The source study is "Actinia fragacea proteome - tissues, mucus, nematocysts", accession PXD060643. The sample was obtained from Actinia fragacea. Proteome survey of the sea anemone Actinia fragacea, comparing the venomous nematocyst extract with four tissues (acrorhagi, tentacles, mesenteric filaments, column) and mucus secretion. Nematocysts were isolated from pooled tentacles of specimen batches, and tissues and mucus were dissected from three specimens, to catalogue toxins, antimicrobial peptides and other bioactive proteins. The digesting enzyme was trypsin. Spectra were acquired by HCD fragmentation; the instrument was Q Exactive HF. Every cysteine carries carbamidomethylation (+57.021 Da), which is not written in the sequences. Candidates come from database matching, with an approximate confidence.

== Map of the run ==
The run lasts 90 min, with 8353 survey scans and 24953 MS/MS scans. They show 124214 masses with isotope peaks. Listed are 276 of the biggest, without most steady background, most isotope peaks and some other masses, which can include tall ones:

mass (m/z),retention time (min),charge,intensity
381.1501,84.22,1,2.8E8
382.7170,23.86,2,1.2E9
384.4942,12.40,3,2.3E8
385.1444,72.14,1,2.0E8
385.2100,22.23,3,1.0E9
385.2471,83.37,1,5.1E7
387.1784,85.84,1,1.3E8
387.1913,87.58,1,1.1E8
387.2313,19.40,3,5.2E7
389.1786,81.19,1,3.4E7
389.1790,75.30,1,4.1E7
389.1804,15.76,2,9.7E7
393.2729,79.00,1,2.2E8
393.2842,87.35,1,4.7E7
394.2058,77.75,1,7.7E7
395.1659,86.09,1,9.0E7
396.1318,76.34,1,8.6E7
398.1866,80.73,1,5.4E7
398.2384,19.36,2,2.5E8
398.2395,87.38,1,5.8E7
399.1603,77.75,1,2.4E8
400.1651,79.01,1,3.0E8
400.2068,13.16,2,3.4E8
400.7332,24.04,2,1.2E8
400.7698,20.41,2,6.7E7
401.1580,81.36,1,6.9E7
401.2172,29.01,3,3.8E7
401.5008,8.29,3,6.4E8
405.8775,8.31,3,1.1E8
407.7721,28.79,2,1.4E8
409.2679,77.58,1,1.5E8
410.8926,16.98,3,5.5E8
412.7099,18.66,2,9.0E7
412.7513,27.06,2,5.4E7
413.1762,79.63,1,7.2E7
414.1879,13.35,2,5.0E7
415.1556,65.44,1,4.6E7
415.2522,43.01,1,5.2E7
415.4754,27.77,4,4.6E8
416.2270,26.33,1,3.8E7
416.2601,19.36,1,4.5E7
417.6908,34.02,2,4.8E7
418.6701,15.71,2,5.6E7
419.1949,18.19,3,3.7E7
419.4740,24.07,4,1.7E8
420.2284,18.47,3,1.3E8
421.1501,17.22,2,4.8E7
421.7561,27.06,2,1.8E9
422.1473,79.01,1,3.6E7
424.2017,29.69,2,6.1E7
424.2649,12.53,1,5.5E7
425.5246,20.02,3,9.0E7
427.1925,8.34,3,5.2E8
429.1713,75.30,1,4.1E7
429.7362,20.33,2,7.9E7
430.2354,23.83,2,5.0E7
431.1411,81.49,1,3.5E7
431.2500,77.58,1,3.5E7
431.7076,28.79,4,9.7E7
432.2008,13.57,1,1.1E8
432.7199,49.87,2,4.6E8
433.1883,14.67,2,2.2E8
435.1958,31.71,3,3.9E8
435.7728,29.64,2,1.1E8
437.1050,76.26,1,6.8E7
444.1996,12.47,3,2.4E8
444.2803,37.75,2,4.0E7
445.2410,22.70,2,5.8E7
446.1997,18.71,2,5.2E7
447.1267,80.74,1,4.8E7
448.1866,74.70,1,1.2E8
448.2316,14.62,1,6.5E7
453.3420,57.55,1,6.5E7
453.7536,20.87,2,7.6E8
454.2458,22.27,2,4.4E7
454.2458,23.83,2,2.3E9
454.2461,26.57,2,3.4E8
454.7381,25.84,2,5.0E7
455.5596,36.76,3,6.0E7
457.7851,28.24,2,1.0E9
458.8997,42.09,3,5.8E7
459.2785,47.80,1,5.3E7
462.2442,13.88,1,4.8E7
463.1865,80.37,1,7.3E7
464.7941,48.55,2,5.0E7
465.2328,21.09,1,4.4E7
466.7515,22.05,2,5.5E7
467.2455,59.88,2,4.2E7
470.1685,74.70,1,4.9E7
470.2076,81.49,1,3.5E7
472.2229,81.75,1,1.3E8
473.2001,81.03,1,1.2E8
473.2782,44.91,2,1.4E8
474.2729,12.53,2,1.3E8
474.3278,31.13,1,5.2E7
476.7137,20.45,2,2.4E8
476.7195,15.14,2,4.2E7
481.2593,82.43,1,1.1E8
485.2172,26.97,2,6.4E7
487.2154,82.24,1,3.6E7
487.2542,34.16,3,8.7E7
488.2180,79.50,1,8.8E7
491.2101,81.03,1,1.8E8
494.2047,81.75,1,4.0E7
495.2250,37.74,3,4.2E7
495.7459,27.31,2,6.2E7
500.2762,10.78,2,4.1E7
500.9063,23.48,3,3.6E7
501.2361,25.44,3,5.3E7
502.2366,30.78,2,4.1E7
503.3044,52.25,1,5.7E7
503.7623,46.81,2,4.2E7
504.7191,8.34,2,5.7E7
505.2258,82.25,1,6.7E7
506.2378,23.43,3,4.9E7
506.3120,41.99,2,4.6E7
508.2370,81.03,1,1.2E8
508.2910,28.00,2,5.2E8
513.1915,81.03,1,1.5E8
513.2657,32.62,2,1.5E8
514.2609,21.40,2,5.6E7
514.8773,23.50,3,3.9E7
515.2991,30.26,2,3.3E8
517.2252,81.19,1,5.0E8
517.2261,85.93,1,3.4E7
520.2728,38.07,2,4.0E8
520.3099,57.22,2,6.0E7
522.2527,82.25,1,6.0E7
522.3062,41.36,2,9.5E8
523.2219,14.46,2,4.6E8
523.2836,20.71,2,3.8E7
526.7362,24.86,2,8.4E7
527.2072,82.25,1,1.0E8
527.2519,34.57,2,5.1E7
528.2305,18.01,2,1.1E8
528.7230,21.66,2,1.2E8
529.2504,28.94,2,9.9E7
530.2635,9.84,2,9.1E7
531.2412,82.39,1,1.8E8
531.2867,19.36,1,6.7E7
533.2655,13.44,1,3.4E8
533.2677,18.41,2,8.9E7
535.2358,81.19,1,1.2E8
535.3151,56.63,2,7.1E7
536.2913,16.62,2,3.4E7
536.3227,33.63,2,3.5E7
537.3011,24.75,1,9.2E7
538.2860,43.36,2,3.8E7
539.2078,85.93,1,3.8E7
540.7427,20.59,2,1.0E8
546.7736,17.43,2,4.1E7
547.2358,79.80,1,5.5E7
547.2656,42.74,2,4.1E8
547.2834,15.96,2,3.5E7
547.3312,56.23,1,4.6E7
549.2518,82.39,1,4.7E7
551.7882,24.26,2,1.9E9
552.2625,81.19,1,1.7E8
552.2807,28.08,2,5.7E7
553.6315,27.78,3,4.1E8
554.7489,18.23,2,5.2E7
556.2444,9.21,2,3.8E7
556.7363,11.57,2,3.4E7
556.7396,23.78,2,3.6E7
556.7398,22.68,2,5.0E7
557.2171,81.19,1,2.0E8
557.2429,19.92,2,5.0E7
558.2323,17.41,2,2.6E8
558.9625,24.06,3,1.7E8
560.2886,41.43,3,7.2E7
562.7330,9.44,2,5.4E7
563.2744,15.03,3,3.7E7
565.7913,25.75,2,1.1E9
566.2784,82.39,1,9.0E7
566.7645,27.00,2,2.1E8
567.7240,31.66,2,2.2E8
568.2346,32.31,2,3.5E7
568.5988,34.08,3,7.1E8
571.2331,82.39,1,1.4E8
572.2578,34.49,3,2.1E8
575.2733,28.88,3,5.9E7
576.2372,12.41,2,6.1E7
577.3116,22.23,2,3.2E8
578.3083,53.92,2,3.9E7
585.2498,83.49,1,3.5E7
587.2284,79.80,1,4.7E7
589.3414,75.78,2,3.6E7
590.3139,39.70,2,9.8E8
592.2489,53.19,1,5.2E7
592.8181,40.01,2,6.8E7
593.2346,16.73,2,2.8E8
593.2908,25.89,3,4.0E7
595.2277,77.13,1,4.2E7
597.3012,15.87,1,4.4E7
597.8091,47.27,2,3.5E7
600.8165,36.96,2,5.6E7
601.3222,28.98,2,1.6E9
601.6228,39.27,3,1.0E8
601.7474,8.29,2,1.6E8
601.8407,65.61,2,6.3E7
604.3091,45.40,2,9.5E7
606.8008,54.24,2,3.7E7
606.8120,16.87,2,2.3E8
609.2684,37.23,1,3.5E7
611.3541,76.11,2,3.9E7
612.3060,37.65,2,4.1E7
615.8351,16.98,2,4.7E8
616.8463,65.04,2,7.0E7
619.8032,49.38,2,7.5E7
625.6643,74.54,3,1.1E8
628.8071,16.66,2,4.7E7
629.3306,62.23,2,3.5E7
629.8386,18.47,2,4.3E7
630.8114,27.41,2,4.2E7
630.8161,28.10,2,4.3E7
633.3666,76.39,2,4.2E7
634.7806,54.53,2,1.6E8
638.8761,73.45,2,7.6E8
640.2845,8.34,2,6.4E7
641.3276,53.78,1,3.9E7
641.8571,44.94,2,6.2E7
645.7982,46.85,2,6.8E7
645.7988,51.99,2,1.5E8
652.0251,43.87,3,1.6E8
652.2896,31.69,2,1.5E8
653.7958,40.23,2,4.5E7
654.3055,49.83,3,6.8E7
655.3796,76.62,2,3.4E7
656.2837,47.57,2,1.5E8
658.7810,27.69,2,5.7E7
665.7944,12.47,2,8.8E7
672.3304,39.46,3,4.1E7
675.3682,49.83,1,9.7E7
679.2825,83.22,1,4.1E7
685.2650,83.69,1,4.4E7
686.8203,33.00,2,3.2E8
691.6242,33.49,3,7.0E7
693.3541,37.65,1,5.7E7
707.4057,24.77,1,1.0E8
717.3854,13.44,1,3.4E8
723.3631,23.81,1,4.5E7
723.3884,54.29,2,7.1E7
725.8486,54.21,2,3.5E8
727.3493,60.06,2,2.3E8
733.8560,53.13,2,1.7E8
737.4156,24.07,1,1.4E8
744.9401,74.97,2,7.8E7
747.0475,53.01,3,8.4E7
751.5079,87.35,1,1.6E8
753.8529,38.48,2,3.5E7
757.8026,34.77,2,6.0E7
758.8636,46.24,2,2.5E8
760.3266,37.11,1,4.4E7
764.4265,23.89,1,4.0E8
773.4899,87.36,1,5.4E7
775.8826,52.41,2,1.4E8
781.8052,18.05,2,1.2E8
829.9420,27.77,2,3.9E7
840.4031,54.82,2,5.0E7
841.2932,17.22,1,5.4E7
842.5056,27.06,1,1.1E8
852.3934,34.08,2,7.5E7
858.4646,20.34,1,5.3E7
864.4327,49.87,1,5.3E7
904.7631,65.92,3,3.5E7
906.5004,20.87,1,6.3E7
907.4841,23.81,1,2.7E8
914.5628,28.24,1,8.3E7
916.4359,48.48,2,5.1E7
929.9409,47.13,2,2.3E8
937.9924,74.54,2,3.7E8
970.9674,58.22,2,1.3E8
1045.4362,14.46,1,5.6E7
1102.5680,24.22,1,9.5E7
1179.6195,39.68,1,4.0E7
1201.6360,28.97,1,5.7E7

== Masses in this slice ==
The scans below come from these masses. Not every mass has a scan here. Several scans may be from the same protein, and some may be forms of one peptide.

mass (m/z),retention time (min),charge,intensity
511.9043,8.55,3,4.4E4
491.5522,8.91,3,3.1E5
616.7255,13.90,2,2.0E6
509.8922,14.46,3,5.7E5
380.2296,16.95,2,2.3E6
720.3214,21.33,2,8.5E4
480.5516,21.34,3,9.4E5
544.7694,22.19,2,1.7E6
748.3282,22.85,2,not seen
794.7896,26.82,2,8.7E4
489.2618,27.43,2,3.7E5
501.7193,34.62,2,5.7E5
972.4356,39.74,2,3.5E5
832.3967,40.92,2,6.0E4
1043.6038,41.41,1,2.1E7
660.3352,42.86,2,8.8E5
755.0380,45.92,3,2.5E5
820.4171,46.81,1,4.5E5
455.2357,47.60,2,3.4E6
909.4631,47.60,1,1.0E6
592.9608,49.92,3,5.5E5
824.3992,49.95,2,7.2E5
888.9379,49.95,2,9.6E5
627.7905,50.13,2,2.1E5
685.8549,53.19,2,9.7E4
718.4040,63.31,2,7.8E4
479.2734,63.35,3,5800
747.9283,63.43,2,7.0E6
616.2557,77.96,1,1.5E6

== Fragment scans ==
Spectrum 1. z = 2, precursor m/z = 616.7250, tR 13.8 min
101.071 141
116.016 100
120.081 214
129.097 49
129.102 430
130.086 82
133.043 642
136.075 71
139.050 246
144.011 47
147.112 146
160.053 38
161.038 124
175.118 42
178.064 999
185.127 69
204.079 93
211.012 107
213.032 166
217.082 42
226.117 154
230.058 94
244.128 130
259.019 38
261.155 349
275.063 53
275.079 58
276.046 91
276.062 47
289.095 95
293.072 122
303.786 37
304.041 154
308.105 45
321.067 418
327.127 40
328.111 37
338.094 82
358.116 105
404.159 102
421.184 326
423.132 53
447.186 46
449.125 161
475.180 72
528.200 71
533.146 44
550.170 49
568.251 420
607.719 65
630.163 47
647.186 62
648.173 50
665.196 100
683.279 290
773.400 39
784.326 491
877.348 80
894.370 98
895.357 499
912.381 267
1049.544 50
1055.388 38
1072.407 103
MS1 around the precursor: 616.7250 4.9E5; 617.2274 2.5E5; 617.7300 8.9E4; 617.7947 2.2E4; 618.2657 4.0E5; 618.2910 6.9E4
Labelled peaks: 147.112: y1 +K | 261.155: y2 +N | 421.184: y3 +C | 568.251: y4 +F | 683.279: y5 +D | 784.326: y6 +T | 912.381: y7 +Q | 1072.407: y8 +C | 321.067: b2 +CC | 449.125: b3 +Q | 550.170: b4 +T | 665.196: b5 +D | 129.102: y1-H2O | 130.086: y1-NH3 | 244.128: y2-NH3 | 404.159: y3-NH3 | 894.370: y7-H2O | 895.357: y7-NH3 | 1055.388: y8-NH3 | 528.200: y8-NH3(2+) | 533.146: b4-NH3 | 647.186: b5-H2O | 648.173: b5-NH3 | 133.043: a1 | 293.072: a2 | 607.719: p-H2O(2+) | 217.082: internal-TD | 275.079: internal-CN | 289.095: internal-CQ | 308.105: internal-FC | 423.132: internal-DFC | 101.071: Q immonium | 120.081: F immonium
Ranked matches:
1. CCQTDFCNK (prob. 75%)

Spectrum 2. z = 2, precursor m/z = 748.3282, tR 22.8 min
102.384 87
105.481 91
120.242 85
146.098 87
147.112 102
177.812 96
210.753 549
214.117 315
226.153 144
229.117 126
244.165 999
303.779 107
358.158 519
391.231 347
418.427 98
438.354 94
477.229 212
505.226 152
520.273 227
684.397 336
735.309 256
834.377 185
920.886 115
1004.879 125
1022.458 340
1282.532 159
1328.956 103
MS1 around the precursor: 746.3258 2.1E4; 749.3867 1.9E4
Labelled peaks: 147.112: y1 +K | 477.229: y4 +SNE | 735.309: y6 +EE | 834.377: y7 +V | 1022.458: y9 +ST | 1282.532: y11 +ME | 214.117: b2 +VN | 358.158: internal-VEE
Ranked matches:
1. VNMESTVEESNEK (prob. 95%)

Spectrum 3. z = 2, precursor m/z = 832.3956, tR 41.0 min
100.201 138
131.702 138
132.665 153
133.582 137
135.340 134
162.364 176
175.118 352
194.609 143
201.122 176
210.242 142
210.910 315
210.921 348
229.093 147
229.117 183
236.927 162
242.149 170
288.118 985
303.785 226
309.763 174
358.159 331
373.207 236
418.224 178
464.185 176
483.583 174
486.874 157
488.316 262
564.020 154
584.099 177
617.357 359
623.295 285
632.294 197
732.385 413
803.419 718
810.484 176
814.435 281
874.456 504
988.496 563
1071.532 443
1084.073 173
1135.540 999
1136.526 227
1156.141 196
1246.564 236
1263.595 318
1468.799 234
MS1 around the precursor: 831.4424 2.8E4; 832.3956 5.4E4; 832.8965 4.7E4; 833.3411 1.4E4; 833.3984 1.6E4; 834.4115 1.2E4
Labelled peaks: 175.118: y1 +R | 488.316: y4 +SLL | 617.357: y5 +E | 732.385: y6 +D | 803.419: y7 +A | 874.456: y8 +A | 988.496: y9 +N | 1135.540: y10 +M[Oxidation] | 1263.595: y11 +Q | 632.294: y11(2+) | 288.118: b3 +TAD | 1071.532: y10-CH4SO | 1246.564: y11-NH3 | 623.295: y11-H2O(2+) | 201.122: internal-SL | 229.117: internal-DL | 242.149: internal-LQ
Ranked matches:
1. TADLQM[Oxidation]NAADESLLR (prob. 99%)

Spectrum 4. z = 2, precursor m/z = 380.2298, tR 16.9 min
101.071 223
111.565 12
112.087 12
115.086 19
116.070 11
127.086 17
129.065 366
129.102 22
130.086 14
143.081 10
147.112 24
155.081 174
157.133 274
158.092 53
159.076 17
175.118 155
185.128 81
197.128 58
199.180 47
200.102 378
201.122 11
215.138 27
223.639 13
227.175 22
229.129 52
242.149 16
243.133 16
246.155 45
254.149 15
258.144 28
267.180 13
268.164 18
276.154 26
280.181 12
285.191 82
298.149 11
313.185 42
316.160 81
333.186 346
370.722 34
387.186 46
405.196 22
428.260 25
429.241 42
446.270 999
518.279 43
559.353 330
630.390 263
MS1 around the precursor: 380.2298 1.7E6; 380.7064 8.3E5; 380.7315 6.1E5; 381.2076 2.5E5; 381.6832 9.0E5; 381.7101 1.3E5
Labelled peaks: 175.118: y1 +R | 246.155: y2 +A | 333.186: y3 +S | 446.270: y4 +I | 223.639: y4(2+) | 559.353: y5 +I | 280.181: y5(2+) | 630.390: y6 +A | 129.065: b2 +GA | 200.102: b3 +A | 313.185: b4 +I | 158.092: y1-NH3 | 229.129: y2-NH3 | 316.160: y3-NH3 | 428.260: y4-H2O | 429.241: y4-NH3 | 101.071: a2 | 285.191: a4 | 370.722: p-H2O(2+) | 115.086: internal-AA-CO | 143.081: internal-AA | 157.133: internal-AI-CO | 159.076: internal-SA | 185.128: internal-AI | 199.180: internal-II-CO | 201.122: internal-IS | 227.175: internal-II | 112.087: R-NH3 immonium
Ranked matches:
1. GAAIISAR at M+1 (prob. 99%)

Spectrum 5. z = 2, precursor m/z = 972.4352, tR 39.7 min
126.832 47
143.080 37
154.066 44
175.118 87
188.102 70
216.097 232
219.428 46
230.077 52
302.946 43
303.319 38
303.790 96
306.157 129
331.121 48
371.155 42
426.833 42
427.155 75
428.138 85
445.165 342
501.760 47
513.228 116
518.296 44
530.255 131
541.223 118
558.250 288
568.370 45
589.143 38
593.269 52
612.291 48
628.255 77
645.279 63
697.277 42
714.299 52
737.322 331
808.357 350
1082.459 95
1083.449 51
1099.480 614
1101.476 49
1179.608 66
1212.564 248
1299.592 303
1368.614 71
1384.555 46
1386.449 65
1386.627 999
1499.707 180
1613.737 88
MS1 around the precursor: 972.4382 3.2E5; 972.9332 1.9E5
Labelled peaks: nothing assigned
Ranked matches: no confident match

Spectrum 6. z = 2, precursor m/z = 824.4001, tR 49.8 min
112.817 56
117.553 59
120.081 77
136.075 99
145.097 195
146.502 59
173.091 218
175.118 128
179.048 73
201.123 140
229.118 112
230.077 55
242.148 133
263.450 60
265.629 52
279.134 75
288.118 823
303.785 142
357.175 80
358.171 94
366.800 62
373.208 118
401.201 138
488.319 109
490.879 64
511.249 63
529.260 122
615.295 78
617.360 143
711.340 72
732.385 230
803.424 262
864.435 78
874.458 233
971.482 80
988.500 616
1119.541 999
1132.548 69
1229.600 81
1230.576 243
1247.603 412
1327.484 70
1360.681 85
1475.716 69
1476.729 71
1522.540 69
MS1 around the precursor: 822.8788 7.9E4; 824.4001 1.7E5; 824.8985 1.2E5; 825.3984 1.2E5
Compared with scan 3, the neutral mass is about 15.99 Da lighter. Recurring here: scan 3's b3, y1, y4, y5, y6, y7, y8 and y9. Shifted by that mass: that scan's y10 to 1119.541, y11 to 1247.603.
Labelled peaks: 175.118: y1 +R | 488.319: y4 +SLL | 617.360: y5 +E | 732.385: y6 +D | 803.424: y7 +A | 874.458: y8 +A | 988.500: y9 +N | 1119.541: y10 +M | 1247.603: y11 +Q | 1360.681: y12 +L | 1475.716: y13 +D | 173.091: b2 +TA | 288.118: b3 +D | 401.201: b4 +L | 529.260: b5 +Q | 971.482: y9-NH3 | 1229.600: y11-H2O | 1230.576: y11-NH3 | 615.295: y11-H2O(2+) | 511.249: b5-H2O | 145.097: a2 | 373.208: a4 | 201.123: internal-SL | 229.118: internal-DL | 242.148: internal-LQ | 357.175: internal-DLQ | 1476.729: y13 isotope
Ranked matches:
1. TADLQMNAADESLLR (prob. 99%)

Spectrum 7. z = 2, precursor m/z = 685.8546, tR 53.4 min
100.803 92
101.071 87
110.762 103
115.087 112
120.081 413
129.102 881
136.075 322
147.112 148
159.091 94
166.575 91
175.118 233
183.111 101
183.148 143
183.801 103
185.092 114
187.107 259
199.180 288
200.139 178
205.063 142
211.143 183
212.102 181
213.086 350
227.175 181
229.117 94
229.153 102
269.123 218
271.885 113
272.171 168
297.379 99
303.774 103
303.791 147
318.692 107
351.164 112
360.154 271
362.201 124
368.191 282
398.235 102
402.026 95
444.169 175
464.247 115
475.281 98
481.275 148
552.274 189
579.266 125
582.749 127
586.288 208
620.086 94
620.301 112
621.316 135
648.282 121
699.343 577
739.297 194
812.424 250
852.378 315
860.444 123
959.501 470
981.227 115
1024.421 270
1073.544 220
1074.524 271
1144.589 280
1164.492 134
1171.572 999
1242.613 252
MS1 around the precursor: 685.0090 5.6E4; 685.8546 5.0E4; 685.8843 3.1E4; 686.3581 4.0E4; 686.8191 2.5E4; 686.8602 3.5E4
Labelled peaks: 175.118: y1 +R | 552.274: y4 +FTE | 699.343: y5 +F | 812.424: y6 +I | 959.501: y7 +F | 1074.524: y8 +D | 1171.572: y9 +P | 586.288: y9(2+) | 1242.613: y10 +A | 200.139: b2 +KA | 183.111: b2-NH3 | 360.154: internal-PDF | 620.301: internal-PDFIF | 120.081: F immonium
Ranked matches:
1. KAPDFIFFTER (prob. 99%)

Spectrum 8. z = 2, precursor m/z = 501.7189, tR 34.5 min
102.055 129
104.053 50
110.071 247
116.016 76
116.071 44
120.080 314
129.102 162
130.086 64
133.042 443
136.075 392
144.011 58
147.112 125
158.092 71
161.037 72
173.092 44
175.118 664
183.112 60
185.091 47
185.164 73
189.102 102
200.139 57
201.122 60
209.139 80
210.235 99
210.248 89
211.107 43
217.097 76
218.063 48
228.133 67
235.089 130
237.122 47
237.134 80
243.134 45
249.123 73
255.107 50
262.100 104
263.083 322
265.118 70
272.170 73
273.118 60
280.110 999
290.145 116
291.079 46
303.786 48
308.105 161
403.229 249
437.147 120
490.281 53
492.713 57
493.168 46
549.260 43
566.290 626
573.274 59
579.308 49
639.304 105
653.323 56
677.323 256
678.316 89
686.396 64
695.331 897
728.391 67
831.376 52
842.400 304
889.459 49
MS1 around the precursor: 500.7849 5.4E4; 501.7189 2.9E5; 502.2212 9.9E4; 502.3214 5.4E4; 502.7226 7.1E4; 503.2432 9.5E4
Labelled peaks: 175.118: y1 +R | 290.145: y2 +D | 403.229: y3 +L | 566.290: y4 +Y | 695.331: y5 +E | 842.400: y6 +F | 308.105: b2 +CF | 437.147: b3 +E | 158.092: y1-NH3 | 273.118: y2-NH3 | 549.260: y4-NH3 | 677.323: y5-H2O | 133.042: a1 | 280.110: a2 | 492.713: p-H2O(2+) | 102.055: E immonium | 120.080: F immonium | 136.075: Y immonium
Ranked matches:
1. CFEYLDR (prob. 99%)

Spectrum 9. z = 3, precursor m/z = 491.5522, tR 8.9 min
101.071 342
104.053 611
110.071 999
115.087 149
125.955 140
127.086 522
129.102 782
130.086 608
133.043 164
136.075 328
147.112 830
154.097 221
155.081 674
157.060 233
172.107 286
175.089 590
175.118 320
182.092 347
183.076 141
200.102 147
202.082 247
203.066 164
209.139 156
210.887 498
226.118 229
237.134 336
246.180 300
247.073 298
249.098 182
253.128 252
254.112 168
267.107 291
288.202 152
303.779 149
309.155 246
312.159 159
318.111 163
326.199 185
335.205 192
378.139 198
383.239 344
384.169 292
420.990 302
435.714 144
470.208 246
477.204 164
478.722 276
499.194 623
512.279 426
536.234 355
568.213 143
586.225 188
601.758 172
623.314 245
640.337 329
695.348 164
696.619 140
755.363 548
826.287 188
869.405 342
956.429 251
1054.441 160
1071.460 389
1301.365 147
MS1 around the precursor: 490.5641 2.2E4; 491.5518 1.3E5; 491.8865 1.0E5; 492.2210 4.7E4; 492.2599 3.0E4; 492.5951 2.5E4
Labelled peaks: 147.112: y1 +K | 246.180: y2 +V | 383.239: y3 +H | 512.279: y4 +E | 640.337: y5 +Q | 755.363: y6 +D | 869.405: y7 +N | 956.429: y8 +S | 478.722: y8(2+) | 1071.460: y9 +D | 536.234: y9(2+) | 601.758: y10(2+) +M | 200.102: b2 +QA | 129.102: y1-H2O | 130.086: y1-NH3 | 623.314: y5-NH3 | 312.159: y5-NH3(2+) | 470.208: y8-NH3(2+) | 1054.441: y9-NH3 | 182.092: b2-H2O | 183.076: b2-NH3 | 253.128: b3-H2O | 254.112: b3-NH3 | 384.169: b4-H2O | 499.194: b5-H2O | 586.225: b6-H2O | 101.071: a1 | 172.107: a2 | 202.082: internal-SN | 203.066: internal-DS | 209.139: internal-HV-CO | 237.134: internal-HV | 247.073: internal-MD | 249.098: internal-EH-H2O | 267.107: internal-EH | 318.111: internal-AMD | 104.053: M immonium | 110.071: H immonium
Ranked matches:
1. QAAMDSNDQEHVK (prob. 99%)

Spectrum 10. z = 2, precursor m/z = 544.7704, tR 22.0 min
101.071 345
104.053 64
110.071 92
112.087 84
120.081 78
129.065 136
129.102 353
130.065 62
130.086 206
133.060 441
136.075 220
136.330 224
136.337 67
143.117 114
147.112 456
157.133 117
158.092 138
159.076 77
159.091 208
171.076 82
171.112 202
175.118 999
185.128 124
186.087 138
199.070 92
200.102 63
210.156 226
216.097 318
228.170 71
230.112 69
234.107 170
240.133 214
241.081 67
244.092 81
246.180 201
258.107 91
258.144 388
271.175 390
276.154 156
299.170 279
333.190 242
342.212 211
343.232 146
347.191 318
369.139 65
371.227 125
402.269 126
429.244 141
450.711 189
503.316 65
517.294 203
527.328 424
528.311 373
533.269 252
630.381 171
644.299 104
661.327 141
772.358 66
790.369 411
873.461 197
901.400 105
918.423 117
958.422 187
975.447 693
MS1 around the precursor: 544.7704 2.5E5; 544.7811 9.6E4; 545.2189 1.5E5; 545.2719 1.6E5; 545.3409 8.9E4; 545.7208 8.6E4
Labelled peaks: 147.112: y1 +K | 276.154: y2 +E | 347.191: y3 +A | 533.269: y4 +W | 661.327: y5 +Q | 790.369: y6 +E | 918.423: y7 +Q | 975.447: y8 +G | 171.112: b2 +LG | 299.170: b3 +Q | 129.102: y1-H2O | 130.086: y1-NH3 | 258.144: y2-H2O | 644.299: y5-NH3 | 772.358: y6-H2O | 901.400: y7-NH3 | 450.711: y7-H2O(2+) | 958.422: y8-NH3 | 143.117: a2 | 271.175: a3 | 101.071: Q immonium | 159.091: W immonium
Ranked matches:
1. LGQEQWAEK (prob. 99%)

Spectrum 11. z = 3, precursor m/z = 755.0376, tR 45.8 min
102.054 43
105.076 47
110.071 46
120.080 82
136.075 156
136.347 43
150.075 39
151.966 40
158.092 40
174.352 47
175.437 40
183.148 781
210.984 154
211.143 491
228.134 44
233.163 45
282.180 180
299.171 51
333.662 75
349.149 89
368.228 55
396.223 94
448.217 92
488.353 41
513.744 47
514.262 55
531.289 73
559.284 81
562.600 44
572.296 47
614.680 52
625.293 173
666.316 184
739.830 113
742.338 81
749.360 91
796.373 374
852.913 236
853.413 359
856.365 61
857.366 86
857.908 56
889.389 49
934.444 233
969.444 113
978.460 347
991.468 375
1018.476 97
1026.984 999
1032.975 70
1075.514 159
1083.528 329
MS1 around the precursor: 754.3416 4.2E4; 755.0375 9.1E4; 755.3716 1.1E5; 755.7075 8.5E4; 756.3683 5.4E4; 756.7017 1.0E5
Labelled peaks: 666.316: y6 | 333.662: y6(2+) | 978.460: y9 +PTN | 625.293: y11(2+) +RD | 739.830: y13(2+) +ND | 796.373: y14(2+) +L | 852.913: y15(2+) +L | 934.444: y16(2+) +Y | 991.468: y17(2+) +N | 1026.984: y18(2+) +A | 1083.528: y19(2+) +L | 211.143: b2 +PL | 282.180: b3 +A | 396.223: b4 +N | 559.284: b5 +Y | 158.092: y1-NH3 | 1018.476: y18-NH3(2+) | 183.148: a2 | 368.228: a4 | 531.289: a5 | 749.360: p-NH3(3+) | 228.134: internal-LN | 299.171: internal-LAN | 349.149: internal-ANY | 136.075: Y immonium | 853.413: y15(2+) isotope
Ranked matches:
1. PLANYLLNDRDPTNPSYSGR (prob. 99%)

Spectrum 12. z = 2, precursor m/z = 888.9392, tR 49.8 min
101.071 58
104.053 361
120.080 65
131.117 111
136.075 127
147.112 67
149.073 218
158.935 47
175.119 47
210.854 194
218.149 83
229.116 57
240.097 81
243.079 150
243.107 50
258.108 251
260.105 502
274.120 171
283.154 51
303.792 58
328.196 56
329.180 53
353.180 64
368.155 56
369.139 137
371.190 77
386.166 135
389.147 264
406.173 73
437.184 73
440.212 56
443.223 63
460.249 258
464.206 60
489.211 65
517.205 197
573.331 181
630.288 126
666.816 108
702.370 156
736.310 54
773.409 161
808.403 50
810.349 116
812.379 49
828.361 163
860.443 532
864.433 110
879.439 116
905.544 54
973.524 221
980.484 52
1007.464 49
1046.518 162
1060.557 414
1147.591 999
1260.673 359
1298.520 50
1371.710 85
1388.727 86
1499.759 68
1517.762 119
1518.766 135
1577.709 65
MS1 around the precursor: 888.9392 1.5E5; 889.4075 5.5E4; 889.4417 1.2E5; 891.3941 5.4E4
Labelled peaks: 147.112: y1 +K | 218.149: y2 +A | 460.249: y4 +NQ | 573.331: y5 +L | 702.370: y6 +E | 773.409: y7 +A | 860.443: y8 +S | 973.524: y9 +L | 1060.557: y10 +S | 1147.591: y11 +S | 1260.673: y12 +L | 1388.727: y13 +Q | 1517.762: y14 +E | 260.105: b2 +MQ | 389.147: b3 +E | 517.205: b4 +Q | 630.288: b5 +L | 328.196: y3-H2O | 329.180: y3-NH3 | 443.223: y4-NH3 | 1371.710: y13-NH3 | 1499.759: y14-H2O | 243.079: b2-NH3 | 489.211: a4 | 240.097: internal-QE-H2O | 243.107: internal-NQ | 258.108: internal-QE | 353.180: internal-EQL-H2O | 368.155: internal-QEQ-H2O | 371.190: internal-EQL | 386.166: internal-QEQ | 101.071: Q immonium | 104.053: M immonium | 1518.766: y14 isotope
Ranked matches:
1. MQEQLSSLSAELNQAK (prob. 99%)

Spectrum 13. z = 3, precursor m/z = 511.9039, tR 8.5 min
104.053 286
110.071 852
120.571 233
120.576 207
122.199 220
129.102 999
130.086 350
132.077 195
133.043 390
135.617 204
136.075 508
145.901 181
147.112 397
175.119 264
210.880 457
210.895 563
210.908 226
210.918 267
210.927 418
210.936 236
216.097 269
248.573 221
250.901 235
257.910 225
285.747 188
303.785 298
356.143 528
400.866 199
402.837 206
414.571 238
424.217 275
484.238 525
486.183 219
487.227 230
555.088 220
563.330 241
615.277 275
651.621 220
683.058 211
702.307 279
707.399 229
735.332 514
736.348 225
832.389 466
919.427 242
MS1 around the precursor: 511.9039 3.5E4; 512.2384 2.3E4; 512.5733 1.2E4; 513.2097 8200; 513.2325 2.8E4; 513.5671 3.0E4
Labelled peaks: 147.112: y1 +K | 424.217: y3 +NY | 735.332: y6 +SSH | 832.389: y7 +P | 919.427: y8 +S | 484.238: b4 | 615.277: b5 +M | 702.307: b6 +S | 129.102: y1-H2O | 130.086: y1-NH3 | 356.143: internal-PEE | 104.053: M immonium | 110.071: H immonium | 136.075: Y immonium
Ranked matches:
1. KPEEMSPSSHNYK (prob. 99%)

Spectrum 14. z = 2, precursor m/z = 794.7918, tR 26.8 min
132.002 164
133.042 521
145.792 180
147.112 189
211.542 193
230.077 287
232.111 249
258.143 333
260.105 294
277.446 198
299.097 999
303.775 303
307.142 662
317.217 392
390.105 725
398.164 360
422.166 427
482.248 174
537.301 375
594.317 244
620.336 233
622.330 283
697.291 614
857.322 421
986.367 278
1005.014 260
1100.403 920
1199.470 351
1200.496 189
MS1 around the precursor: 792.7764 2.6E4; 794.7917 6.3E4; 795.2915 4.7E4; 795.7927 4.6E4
Labelled peaks: 147.112: y1 +K | 307.142: y2 +C | 422.166: y3 +D | 697.291: y5 +FQ | 857.322: y6 +C | 986.367: y7 +E | 1100.403: y8 +N | 1199.470: y9 +V | 230.077: b2 +DN | 390.105: b3 +C | 232.111: internal-CV-CO | 260.105: internal-CV | 133.042: C(cam) immonium
Ranked matches:
1. DNCVNECFQDCK (prob. 99%)

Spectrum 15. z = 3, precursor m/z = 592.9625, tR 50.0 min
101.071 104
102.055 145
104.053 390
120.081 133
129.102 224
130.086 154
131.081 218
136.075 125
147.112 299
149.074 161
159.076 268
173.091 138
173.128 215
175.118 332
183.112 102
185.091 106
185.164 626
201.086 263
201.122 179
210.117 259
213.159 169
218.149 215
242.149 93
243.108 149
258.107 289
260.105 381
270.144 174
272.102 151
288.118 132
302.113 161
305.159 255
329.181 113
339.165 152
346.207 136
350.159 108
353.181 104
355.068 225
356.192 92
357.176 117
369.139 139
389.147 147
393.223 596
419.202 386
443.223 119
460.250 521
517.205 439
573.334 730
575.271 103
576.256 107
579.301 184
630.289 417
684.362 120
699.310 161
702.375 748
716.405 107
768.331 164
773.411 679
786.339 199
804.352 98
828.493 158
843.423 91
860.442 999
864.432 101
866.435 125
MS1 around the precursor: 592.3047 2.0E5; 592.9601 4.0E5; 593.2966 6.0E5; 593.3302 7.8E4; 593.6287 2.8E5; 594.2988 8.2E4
The same neutral mass as scan 12, at another charge and at about the same time. Shared peaks include scan 12's b5, y1, y2, y4, y5, y6, y7 and y8.
Labelled peaks: 147.112: y1 +K | 218.149: y2 +A | 346.207: y3 +Q | 460.250: y4 +N | 573.334: y5 +L | 702.375: y6 +E | 773.411: y7 +A | 860.442: y8 +S | 260.105: b2 +MQ | 389.147: b3 +E | 517.205: b4 +Q | 630.289: b5 +L | 804.352: b7 +SS | 129.102: y1-H2O | 130.086: y1-NH3 | 201.122: y2-NH3 | 329.181: y3-NH3 | 443.223: y4-NH3 | 684.362: y6-H2O | 843.423: y8-NH3 | 699.310: b6-H2O | 786.339: b7-H2O | 131.081: internal-SA-CO | 159.076: internal-SA | 173.091: internal-AE-CO | 201.086: internal-AE | 242.149: internal-QL | 243.108: internal-NQ | 258.107: internal-QE | 288.118: internal-SAE | 339.165: internal-ELN-H2O | 356.192: internal-LNQ | 357.176: internal-ELN | 101.071: Q immonium | 102.055: E immonium | 104.053: M immonium
Ranked matches:
1. MQEQLSSLSAELNQAK (prob. 99%)

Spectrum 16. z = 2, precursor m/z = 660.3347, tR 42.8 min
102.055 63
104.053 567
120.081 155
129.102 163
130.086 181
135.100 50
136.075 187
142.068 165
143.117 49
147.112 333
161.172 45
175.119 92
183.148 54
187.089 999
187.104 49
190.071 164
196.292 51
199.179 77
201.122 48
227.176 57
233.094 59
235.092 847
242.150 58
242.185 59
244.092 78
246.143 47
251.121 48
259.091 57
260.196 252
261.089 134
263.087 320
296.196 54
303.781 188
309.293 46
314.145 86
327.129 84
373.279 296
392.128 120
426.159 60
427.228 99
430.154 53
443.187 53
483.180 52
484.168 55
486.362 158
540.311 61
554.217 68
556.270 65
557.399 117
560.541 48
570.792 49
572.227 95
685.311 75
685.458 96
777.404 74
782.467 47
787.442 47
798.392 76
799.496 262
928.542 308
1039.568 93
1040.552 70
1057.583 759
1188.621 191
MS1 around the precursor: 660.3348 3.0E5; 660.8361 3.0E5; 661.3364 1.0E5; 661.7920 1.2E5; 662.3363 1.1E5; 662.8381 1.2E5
Labelled peaks: 147.112: y1 +K | 260.196: y2 +L | 373.279: y3 +L | 486.362: y4 +L | 557.399: y5 +A | 685.458: y6 +Q | 799.496: y7 +N | 928.542: y8 +E | 1057.583: y9 +E | 1188.621: y10 +M | 263.087: b2 +MM | 392.128: b3 +E | 129.102: y1-H2O | 130.086: y1-NH3 | 242.185: y2-H2O | 782.467: y7-NH3 | 1039.568: y9-H2O | 1040.552: y9-NH3 | 235.092: a2 | 199.179: internal-LL-CO | 227.176: internal-LL | 233.094: internal-ME-CO | 244.092: internal-EN | 259.091: internal-EE | 261.089: internal-ME | 314.145: internal-NQA | 427.228: internal-NQAL | 443.187: internal-ENQA | 102.055: E immonium | 104.053: M immonium
Ranked matches:
1. MMEENQALLLK (prob. 99%)

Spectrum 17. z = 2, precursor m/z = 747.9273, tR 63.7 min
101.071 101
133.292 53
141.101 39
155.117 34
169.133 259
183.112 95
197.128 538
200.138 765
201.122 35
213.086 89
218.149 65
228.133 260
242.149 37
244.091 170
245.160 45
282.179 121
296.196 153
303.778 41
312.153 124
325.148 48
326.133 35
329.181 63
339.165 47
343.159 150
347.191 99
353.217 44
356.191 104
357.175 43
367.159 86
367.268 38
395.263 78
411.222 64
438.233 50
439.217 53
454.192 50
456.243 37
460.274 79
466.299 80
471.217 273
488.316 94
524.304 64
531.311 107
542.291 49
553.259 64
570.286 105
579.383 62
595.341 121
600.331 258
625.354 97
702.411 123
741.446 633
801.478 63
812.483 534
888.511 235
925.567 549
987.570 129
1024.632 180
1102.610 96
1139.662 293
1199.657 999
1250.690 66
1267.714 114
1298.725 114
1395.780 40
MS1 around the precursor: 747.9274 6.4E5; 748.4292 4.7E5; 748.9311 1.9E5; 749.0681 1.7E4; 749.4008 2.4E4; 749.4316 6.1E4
Labelled peaks: nothing assigned
Ranked matches: no peptide assigned
A peptide near this m/z would explain some peaks: VPVPDVSVVDLTVR [z=2] - 197.128: b2 | 296.196: b3 | 488.316: y4 | 702.411: y6 | 801.478: y7 | 888.511: y8 | 1102.610: y10 | 1199.657: y11 | 1298.725: y12 | 1395.780: y13

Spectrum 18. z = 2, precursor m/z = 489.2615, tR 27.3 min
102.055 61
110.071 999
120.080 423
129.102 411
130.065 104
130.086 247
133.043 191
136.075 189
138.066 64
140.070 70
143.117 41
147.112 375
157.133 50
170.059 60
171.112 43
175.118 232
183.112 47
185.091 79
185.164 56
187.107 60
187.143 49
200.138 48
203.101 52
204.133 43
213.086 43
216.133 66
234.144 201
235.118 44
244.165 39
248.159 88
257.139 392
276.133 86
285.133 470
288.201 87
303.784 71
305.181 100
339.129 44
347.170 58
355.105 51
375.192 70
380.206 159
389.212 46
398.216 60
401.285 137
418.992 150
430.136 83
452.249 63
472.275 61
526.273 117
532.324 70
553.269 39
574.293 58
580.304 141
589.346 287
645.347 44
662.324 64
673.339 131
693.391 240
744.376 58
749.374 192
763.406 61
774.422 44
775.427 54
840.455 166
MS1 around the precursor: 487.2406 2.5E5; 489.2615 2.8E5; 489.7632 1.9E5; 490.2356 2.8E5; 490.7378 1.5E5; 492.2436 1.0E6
Labelled peaks: 147.112: y1 +K | 234.144: y2 +S | 305.181: y3 +A | 452.249: y4 +F | 580.304: y6 +GA | 693.391: y7 +L | 840.455: y8 +F | 285.133: b2 +HF | 398.216: b3 +L | 526.273: b5 +GA | 673.339: b6 +F | 744.376: b7 +A | 129.102: y1-H2O | 130.086: y1-NH3 | 216.133: y2-H2O | 380.206: b3-H2O | 257.139: a2 | 645.347: a6 | 143.117: internal-LG-CO | 171.112: internal-LG | 276.133: internal-GAF | 347.170: internal-GAFA | 110.071: H immonium | 120.080: F immonium
Ranked matches:
1. HFLGAFASK (prob. 99%)

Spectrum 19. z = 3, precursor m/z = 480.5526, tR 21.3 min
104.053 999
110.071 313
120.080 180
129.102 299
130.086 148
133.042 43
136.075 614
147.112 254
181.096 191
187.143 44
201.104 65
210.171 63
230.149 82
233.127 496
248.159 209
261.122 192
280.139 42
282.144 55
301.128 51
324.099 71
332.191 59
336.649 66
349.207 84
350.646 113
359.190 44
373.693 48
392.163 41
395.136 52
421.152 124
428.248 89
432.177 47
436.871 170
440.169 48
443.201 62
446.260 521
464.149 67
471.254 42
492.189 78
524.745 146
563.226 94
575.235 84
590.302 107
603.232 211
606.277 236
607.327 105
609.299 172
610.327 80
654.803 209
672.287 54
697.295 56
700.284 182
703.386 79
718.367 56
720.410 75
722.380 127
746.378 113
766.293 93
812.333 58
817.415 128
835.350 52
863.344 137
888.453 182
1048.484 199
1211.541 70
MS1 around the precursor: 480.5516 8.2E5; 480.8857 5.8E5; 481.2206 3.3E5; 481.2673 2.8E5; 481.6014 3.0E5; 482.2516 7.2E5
Labelled peaks: 147.112: y1 +K | 248.159: y2 +T | 349.207: y3 +T | 446.260: y4 +P | 746.378: y6 +HY | 373.693: y6(2+) | 817.415: y7 +A | 888.453: y8 +A | 1048.484: y9 +C | 524.745: y9(2+) | 1211.541: y10 +Y | 606.277: y10(2+) | 654.803: y11(2+) +P | 436.871: y11(3+) | 392.163: b3 +MPY | 129.102: y1-H2O | 130.086: y1-NH3 | 230.149: y2-H2O | 428.248: y4-H2O | 201.104: a2 | 233.127: internal-PY-CO | 261.122: internal-PY | 280.139: internal-AAH | 301.128: internal-HY | 324.099: internal-YC | 395.136: internal-YCA | 421.152: internal-PYC | 440.169: internal-CAAH | 443.201: internal-AAHY | 492.189: internal-PYCA | 563.226: internal-PYCAA | 700.284: internal-PYCAAH | 104.053: M immonium | 110.071: H immonium | 133.042: C(cam) immonium | 136.075: Y immonium
Ranked matches:
1. MPYCAAHYPTTK (prob. 99%)

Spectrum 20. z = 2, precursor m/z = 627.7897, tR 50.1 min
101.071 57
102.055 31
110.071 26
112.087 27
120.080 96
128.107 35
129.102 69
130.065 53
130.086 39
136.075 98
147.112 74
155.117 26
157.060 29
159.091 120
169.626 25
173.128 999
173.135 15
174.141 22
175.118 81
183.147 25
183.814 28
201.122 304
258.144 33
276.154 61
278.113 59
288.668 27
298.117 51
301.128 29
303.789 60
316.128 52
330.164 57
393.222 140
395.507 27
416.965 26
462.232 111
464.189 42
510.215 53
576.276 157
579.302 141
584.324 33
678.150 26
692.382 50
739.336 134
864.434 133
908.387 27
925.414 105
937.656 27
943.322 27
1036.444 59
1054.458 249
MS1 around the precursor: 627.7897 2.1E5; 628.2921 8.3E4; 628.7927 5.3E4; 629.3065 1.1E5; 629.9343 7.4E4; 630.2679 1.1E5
Labelled peaks: 147.112: y1 +K | 276.154: y2 +E | 462.232: y3 +W | 576.276: y4 +N | 739.336: y5 +Y | 925.414: y6 +W | 1054.458: y7 +E | 201.122: b2 +SI | 330.164: b3 +E | 129.102: y1-H2O | 130.086: y1-NH3 | 258.144: y2-H2O | 908.387: y6-NH3 | 1036.444: y7-H2O | 173.128: a2 | 278.113: internal-YN | 298.117: internal-EW-H2O | 301.128: internal-NW | 316.128: internal-EW | 464.189: internal-WYN | 102.055: E immonium | 136.075: Y immonium | 159.091: W immonium
Ranked matches:
1. SIEWYNWEK (prob. 99%)

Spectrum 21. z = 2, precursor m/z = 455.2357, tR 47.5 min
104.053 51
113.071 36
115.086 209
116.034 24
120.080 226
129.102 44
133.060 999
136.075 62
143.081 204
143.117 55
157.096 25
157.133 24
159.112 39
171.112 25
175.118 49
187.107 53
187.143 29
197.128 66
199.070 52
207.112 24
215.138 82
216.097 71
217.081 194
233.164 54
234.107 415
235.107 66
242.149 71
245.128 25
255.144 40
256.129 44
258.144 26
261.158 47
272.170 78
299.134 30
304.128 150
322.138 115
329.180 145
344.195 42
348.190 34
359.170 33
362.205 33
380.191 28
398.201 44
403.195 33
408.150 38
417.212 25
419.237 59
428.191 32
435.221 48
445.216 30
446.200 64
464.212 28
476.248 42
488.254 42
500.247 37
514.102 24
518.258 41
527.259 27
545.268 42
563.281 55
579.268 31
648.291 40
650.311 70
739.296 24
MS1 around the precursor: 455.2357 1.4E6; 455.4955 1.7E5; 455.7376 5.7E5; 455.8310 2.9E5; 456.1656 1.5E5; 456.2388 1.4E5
Labelled peaks: 133.060: y1 +N | 234.107: y2 +T | 143.081: b2 +AA | 242.149: b3 +V | 329.180: b4 +S | 563.281: b6 +SF | 116.034: y1-NH3 | 216.097: y2-H2O | 217.081: y2-NH3 | 476.248: y4-H2O | 650.311: y6-H2O | 398.201: b5-H2O | 545.268: b6-H2O | 115.086: a2 | 143.117: internal-AV-CO | 159.112: internal-VS-CO | 171.112: internal-AV | 187.107: internal-VS | 187.143: internal-LT-CO | 197.128: internal-LT-H2O | 207.112: internal-SF-CO | 215.138: internal-LT | 233.164: internal-FL-CO | 235.107: internal-SF | 258.144: internal-AVS | 261.158: internal-FL | 304.128: internal-SSF-H2O | 322.138: internal-SSF | 344.195: internal-FLT-H2O | 348.190: internal-SFL | 362.205: internal-FLT | 435.221: internal-SSFL | 120.080: F immonium
Ranked matches:
1. AAVSSFLTN (prob. 99%)

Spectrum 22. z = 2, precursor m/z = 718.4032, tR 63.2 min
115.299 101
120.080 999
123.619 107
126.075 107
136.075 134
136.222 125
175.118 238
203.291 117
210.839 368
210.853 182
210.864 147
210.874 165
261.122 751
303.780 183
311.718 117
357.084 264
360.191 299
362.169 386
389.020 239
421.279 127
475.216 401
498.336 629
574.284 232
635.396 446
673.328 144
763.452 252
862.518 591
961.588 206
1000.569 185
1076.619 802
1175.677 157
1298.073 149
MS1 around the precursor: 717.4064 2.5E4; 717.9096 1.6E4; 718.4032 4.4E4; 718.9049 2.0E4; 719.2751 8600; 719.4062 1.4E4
Labelled peaks: 175.118: y1 +R | 498.336: y4 +PII | 635.396: y5 +H | 763.452: y6 +Q | 862.518: y7 +V | 961.588: y8 +V | 1076.619: y9 +D | 1175.677: y10 +V | 261.122: b2 +[Acetyl]-AF | 360.191: b3 +V | 475.216: b4 +D | 574.284: b5 +V | 362.169: internal-FVD | 120.080: F immonium
Ranked matches:
1. [Acetyl]-AFVDVVQHPIIR (prob. 99%)

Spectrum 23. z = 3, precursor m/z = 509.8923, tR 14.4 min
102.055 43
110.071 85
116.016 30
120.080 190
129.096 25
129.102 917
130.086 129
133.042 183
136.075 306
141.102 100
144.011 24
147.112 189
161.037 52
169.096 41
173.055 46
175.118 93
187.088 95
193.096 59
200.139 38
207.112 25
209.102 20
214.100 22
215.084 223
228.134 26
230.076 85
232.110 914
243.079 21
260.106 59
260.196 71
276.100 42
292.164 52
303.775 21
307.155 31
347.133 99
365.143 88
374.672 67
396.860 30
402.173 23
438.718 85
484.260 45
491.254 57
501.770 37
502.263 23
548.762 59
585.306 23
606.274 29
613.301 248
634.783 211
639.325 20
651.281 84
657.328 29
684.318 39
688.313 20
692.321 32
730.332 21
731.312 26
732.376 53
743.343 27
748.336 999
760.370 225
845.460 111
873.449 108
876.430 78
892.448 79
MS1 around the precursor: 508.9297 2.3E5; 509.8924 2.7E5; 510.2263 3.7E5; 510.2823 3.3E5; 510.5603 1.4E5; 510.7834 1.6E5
Labelled peaks: 175.118: y1 +R | 491.254: y5 | 651.281: y6 +C | 748.336: y7 +P | 374.672: y7(2+) | 876.430: y8 +K | 438.718: y8(2+) | 548.762: y10(2+) +GY | 606.274: y11(2+) +D | 634.783: y12(2+) +G | 684.318: y13(2+) +V | 260.106: b2 +CV | 730.332: y7-H2O | 731.312: y7-NH3 | 133.042: a1 | 232.110: a2 | 173.055: internal-GD | 230.076: internal-GDG | 292.164: internal-YK | 136.075: Y immonium
Ranked matches:
1. CVGDGYKPCGSTAR (prob. 99%)

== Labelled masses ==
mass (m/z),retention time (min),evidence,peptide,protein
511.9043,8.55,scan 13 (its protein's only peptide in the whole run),KPEEMSPSSHNYK,"Cysteine--tRNA ligase, cytoplasmic (A0A6P8HY84) (rests on one peptide)"
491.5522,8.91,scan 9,QAAMDSNDQEHVK,gamma-glutamylcyclotransferase (A0A6P8HB21)
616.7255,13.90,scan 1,CCQTDFCNK (uncertain),-
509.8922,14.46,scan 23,CVGDGYKPCGSTAR,Uncharacterized protein LOC116288607 (A0A6P8HF99)
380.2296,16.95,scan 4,GAAIISAR at M+1,Malate dehydrogenase (A0A6P8HEL0)
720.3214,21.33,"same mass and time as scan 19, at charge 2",MPYCAAHYPTTK,LIM and SH3 domain protein Lasp-like (A0A6P8IDY0)
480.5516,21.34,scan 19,MPYCAAHYPTTK,LIM and SH3 domain protein Lasp-like (A0A6P8IDY0)
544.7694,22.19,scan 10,LGQEQWAEK,Radixin-like (A0A6P8IQI0)
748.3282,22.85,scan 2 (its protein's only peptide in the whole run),VNMESTVEESNEK,Uncharacterized protein LOC116307614 (A0A6P8J7D1) (rests on one peptide)
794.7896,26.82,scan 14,DNCVNECFQDCK,Uncharacterized protein LOC116288607 (A0A6P8HF99)
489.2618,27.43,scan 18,HFLGAFASK,ADP-ribosyl cyclase/cyclic ADP-ribose hydrolase-like (A0A6P8HQ28)
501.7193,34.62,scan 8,CFEYLDR,ADP-ribosyl cyclase/cyclic ADP-ribose hydrolase-like (A0A6P8HQ28)
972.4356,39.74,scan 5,not assigned,-
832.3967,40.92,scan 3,TADLQM[Oxidation]NAADESLLR,Radixin-like (A0A6P8IQI0)
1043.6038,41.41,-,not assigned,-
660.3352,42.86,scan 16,MMEENQALLLK,a variant or close relative of Radixin-like (A0A6P8IQI0)
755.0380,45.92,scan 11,PLANYLLNDRDPTNPSYSGR,Uncharacterized protein LOC116288607 (A0A6P8HF99)
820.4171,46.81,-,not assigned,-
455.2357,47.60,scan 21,AAVSSFLTN,Malate dehydrogenase (A0A6P8HEL0)
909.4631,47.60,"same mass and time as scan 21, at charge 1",AAVSSFLTN,Malate dehydrogenase (A0A6P8HEL0)
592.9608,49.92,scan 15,MQEQLSSLSAELNQAK,Radixin-like (A0A6P8IQI0)
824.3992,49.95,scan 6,TADLQMNAADESLLR,Radixin-like (A0A6P8IQI0)
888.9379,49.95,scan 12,MQEQLSSLSAELNQAK,Radixin-like (A0A6P8IQI0)
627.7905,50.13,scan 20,SIEWYNWEK,Uncharacterized protein LOC116288607 (A0A6P8HF99)
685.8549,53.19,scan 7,KAPDFIFFTER,Radixin-like (A0A6P8IQI0)
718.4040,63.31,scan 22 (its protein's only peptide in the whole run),[Acetyl]-AFVDVVQHPIIR,MOB-like protein phocein (A0A6P8I4H8) (rests on one peptide)
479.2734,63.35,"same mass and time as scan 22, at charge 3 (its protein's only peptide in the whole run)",[Acetyl]-AFVDVVQHPIIR,MOB-like protein phocein (A0A6P8I4H8) (rests on one peptide)
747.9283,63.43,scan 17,not assigned,-
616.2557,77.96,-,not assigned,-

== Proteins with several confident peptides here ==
- Scans 3, 6, 7, 10, 12, 15 and 16: 5 peptides of Radixin-like (LOC116303168, A0A6P8IQI0, Actinia tenebrosa) or of its close relatives.
- Scans 4 and 21: 2 peptides of Malate dehydrogenase (LOC116288374, A0A6P8HEL0, Actinia tenebrosa). These scans cover residues 231-238 and 325-333 of its 333 residues.
- Scans 8 and 18: 2 peptides of ADP-ribosyl cyclase/cyclic ADP-ribose hydrolase-like (LOC116291709, A0A6P8HQ28, Actinia tenebrosa). These scans cover residues 35-41 and 67-75 of its 297 residues.
- Scans 11, 14, 20 and 23: 4 peptides of Uncharacterized protein LOC116288607 (LOC116288607, A0A6P8HF99, Actinia tenebrosa). These scans cover residues 70-78, 127-140, 179-198 and 253-264 of its 431 residues.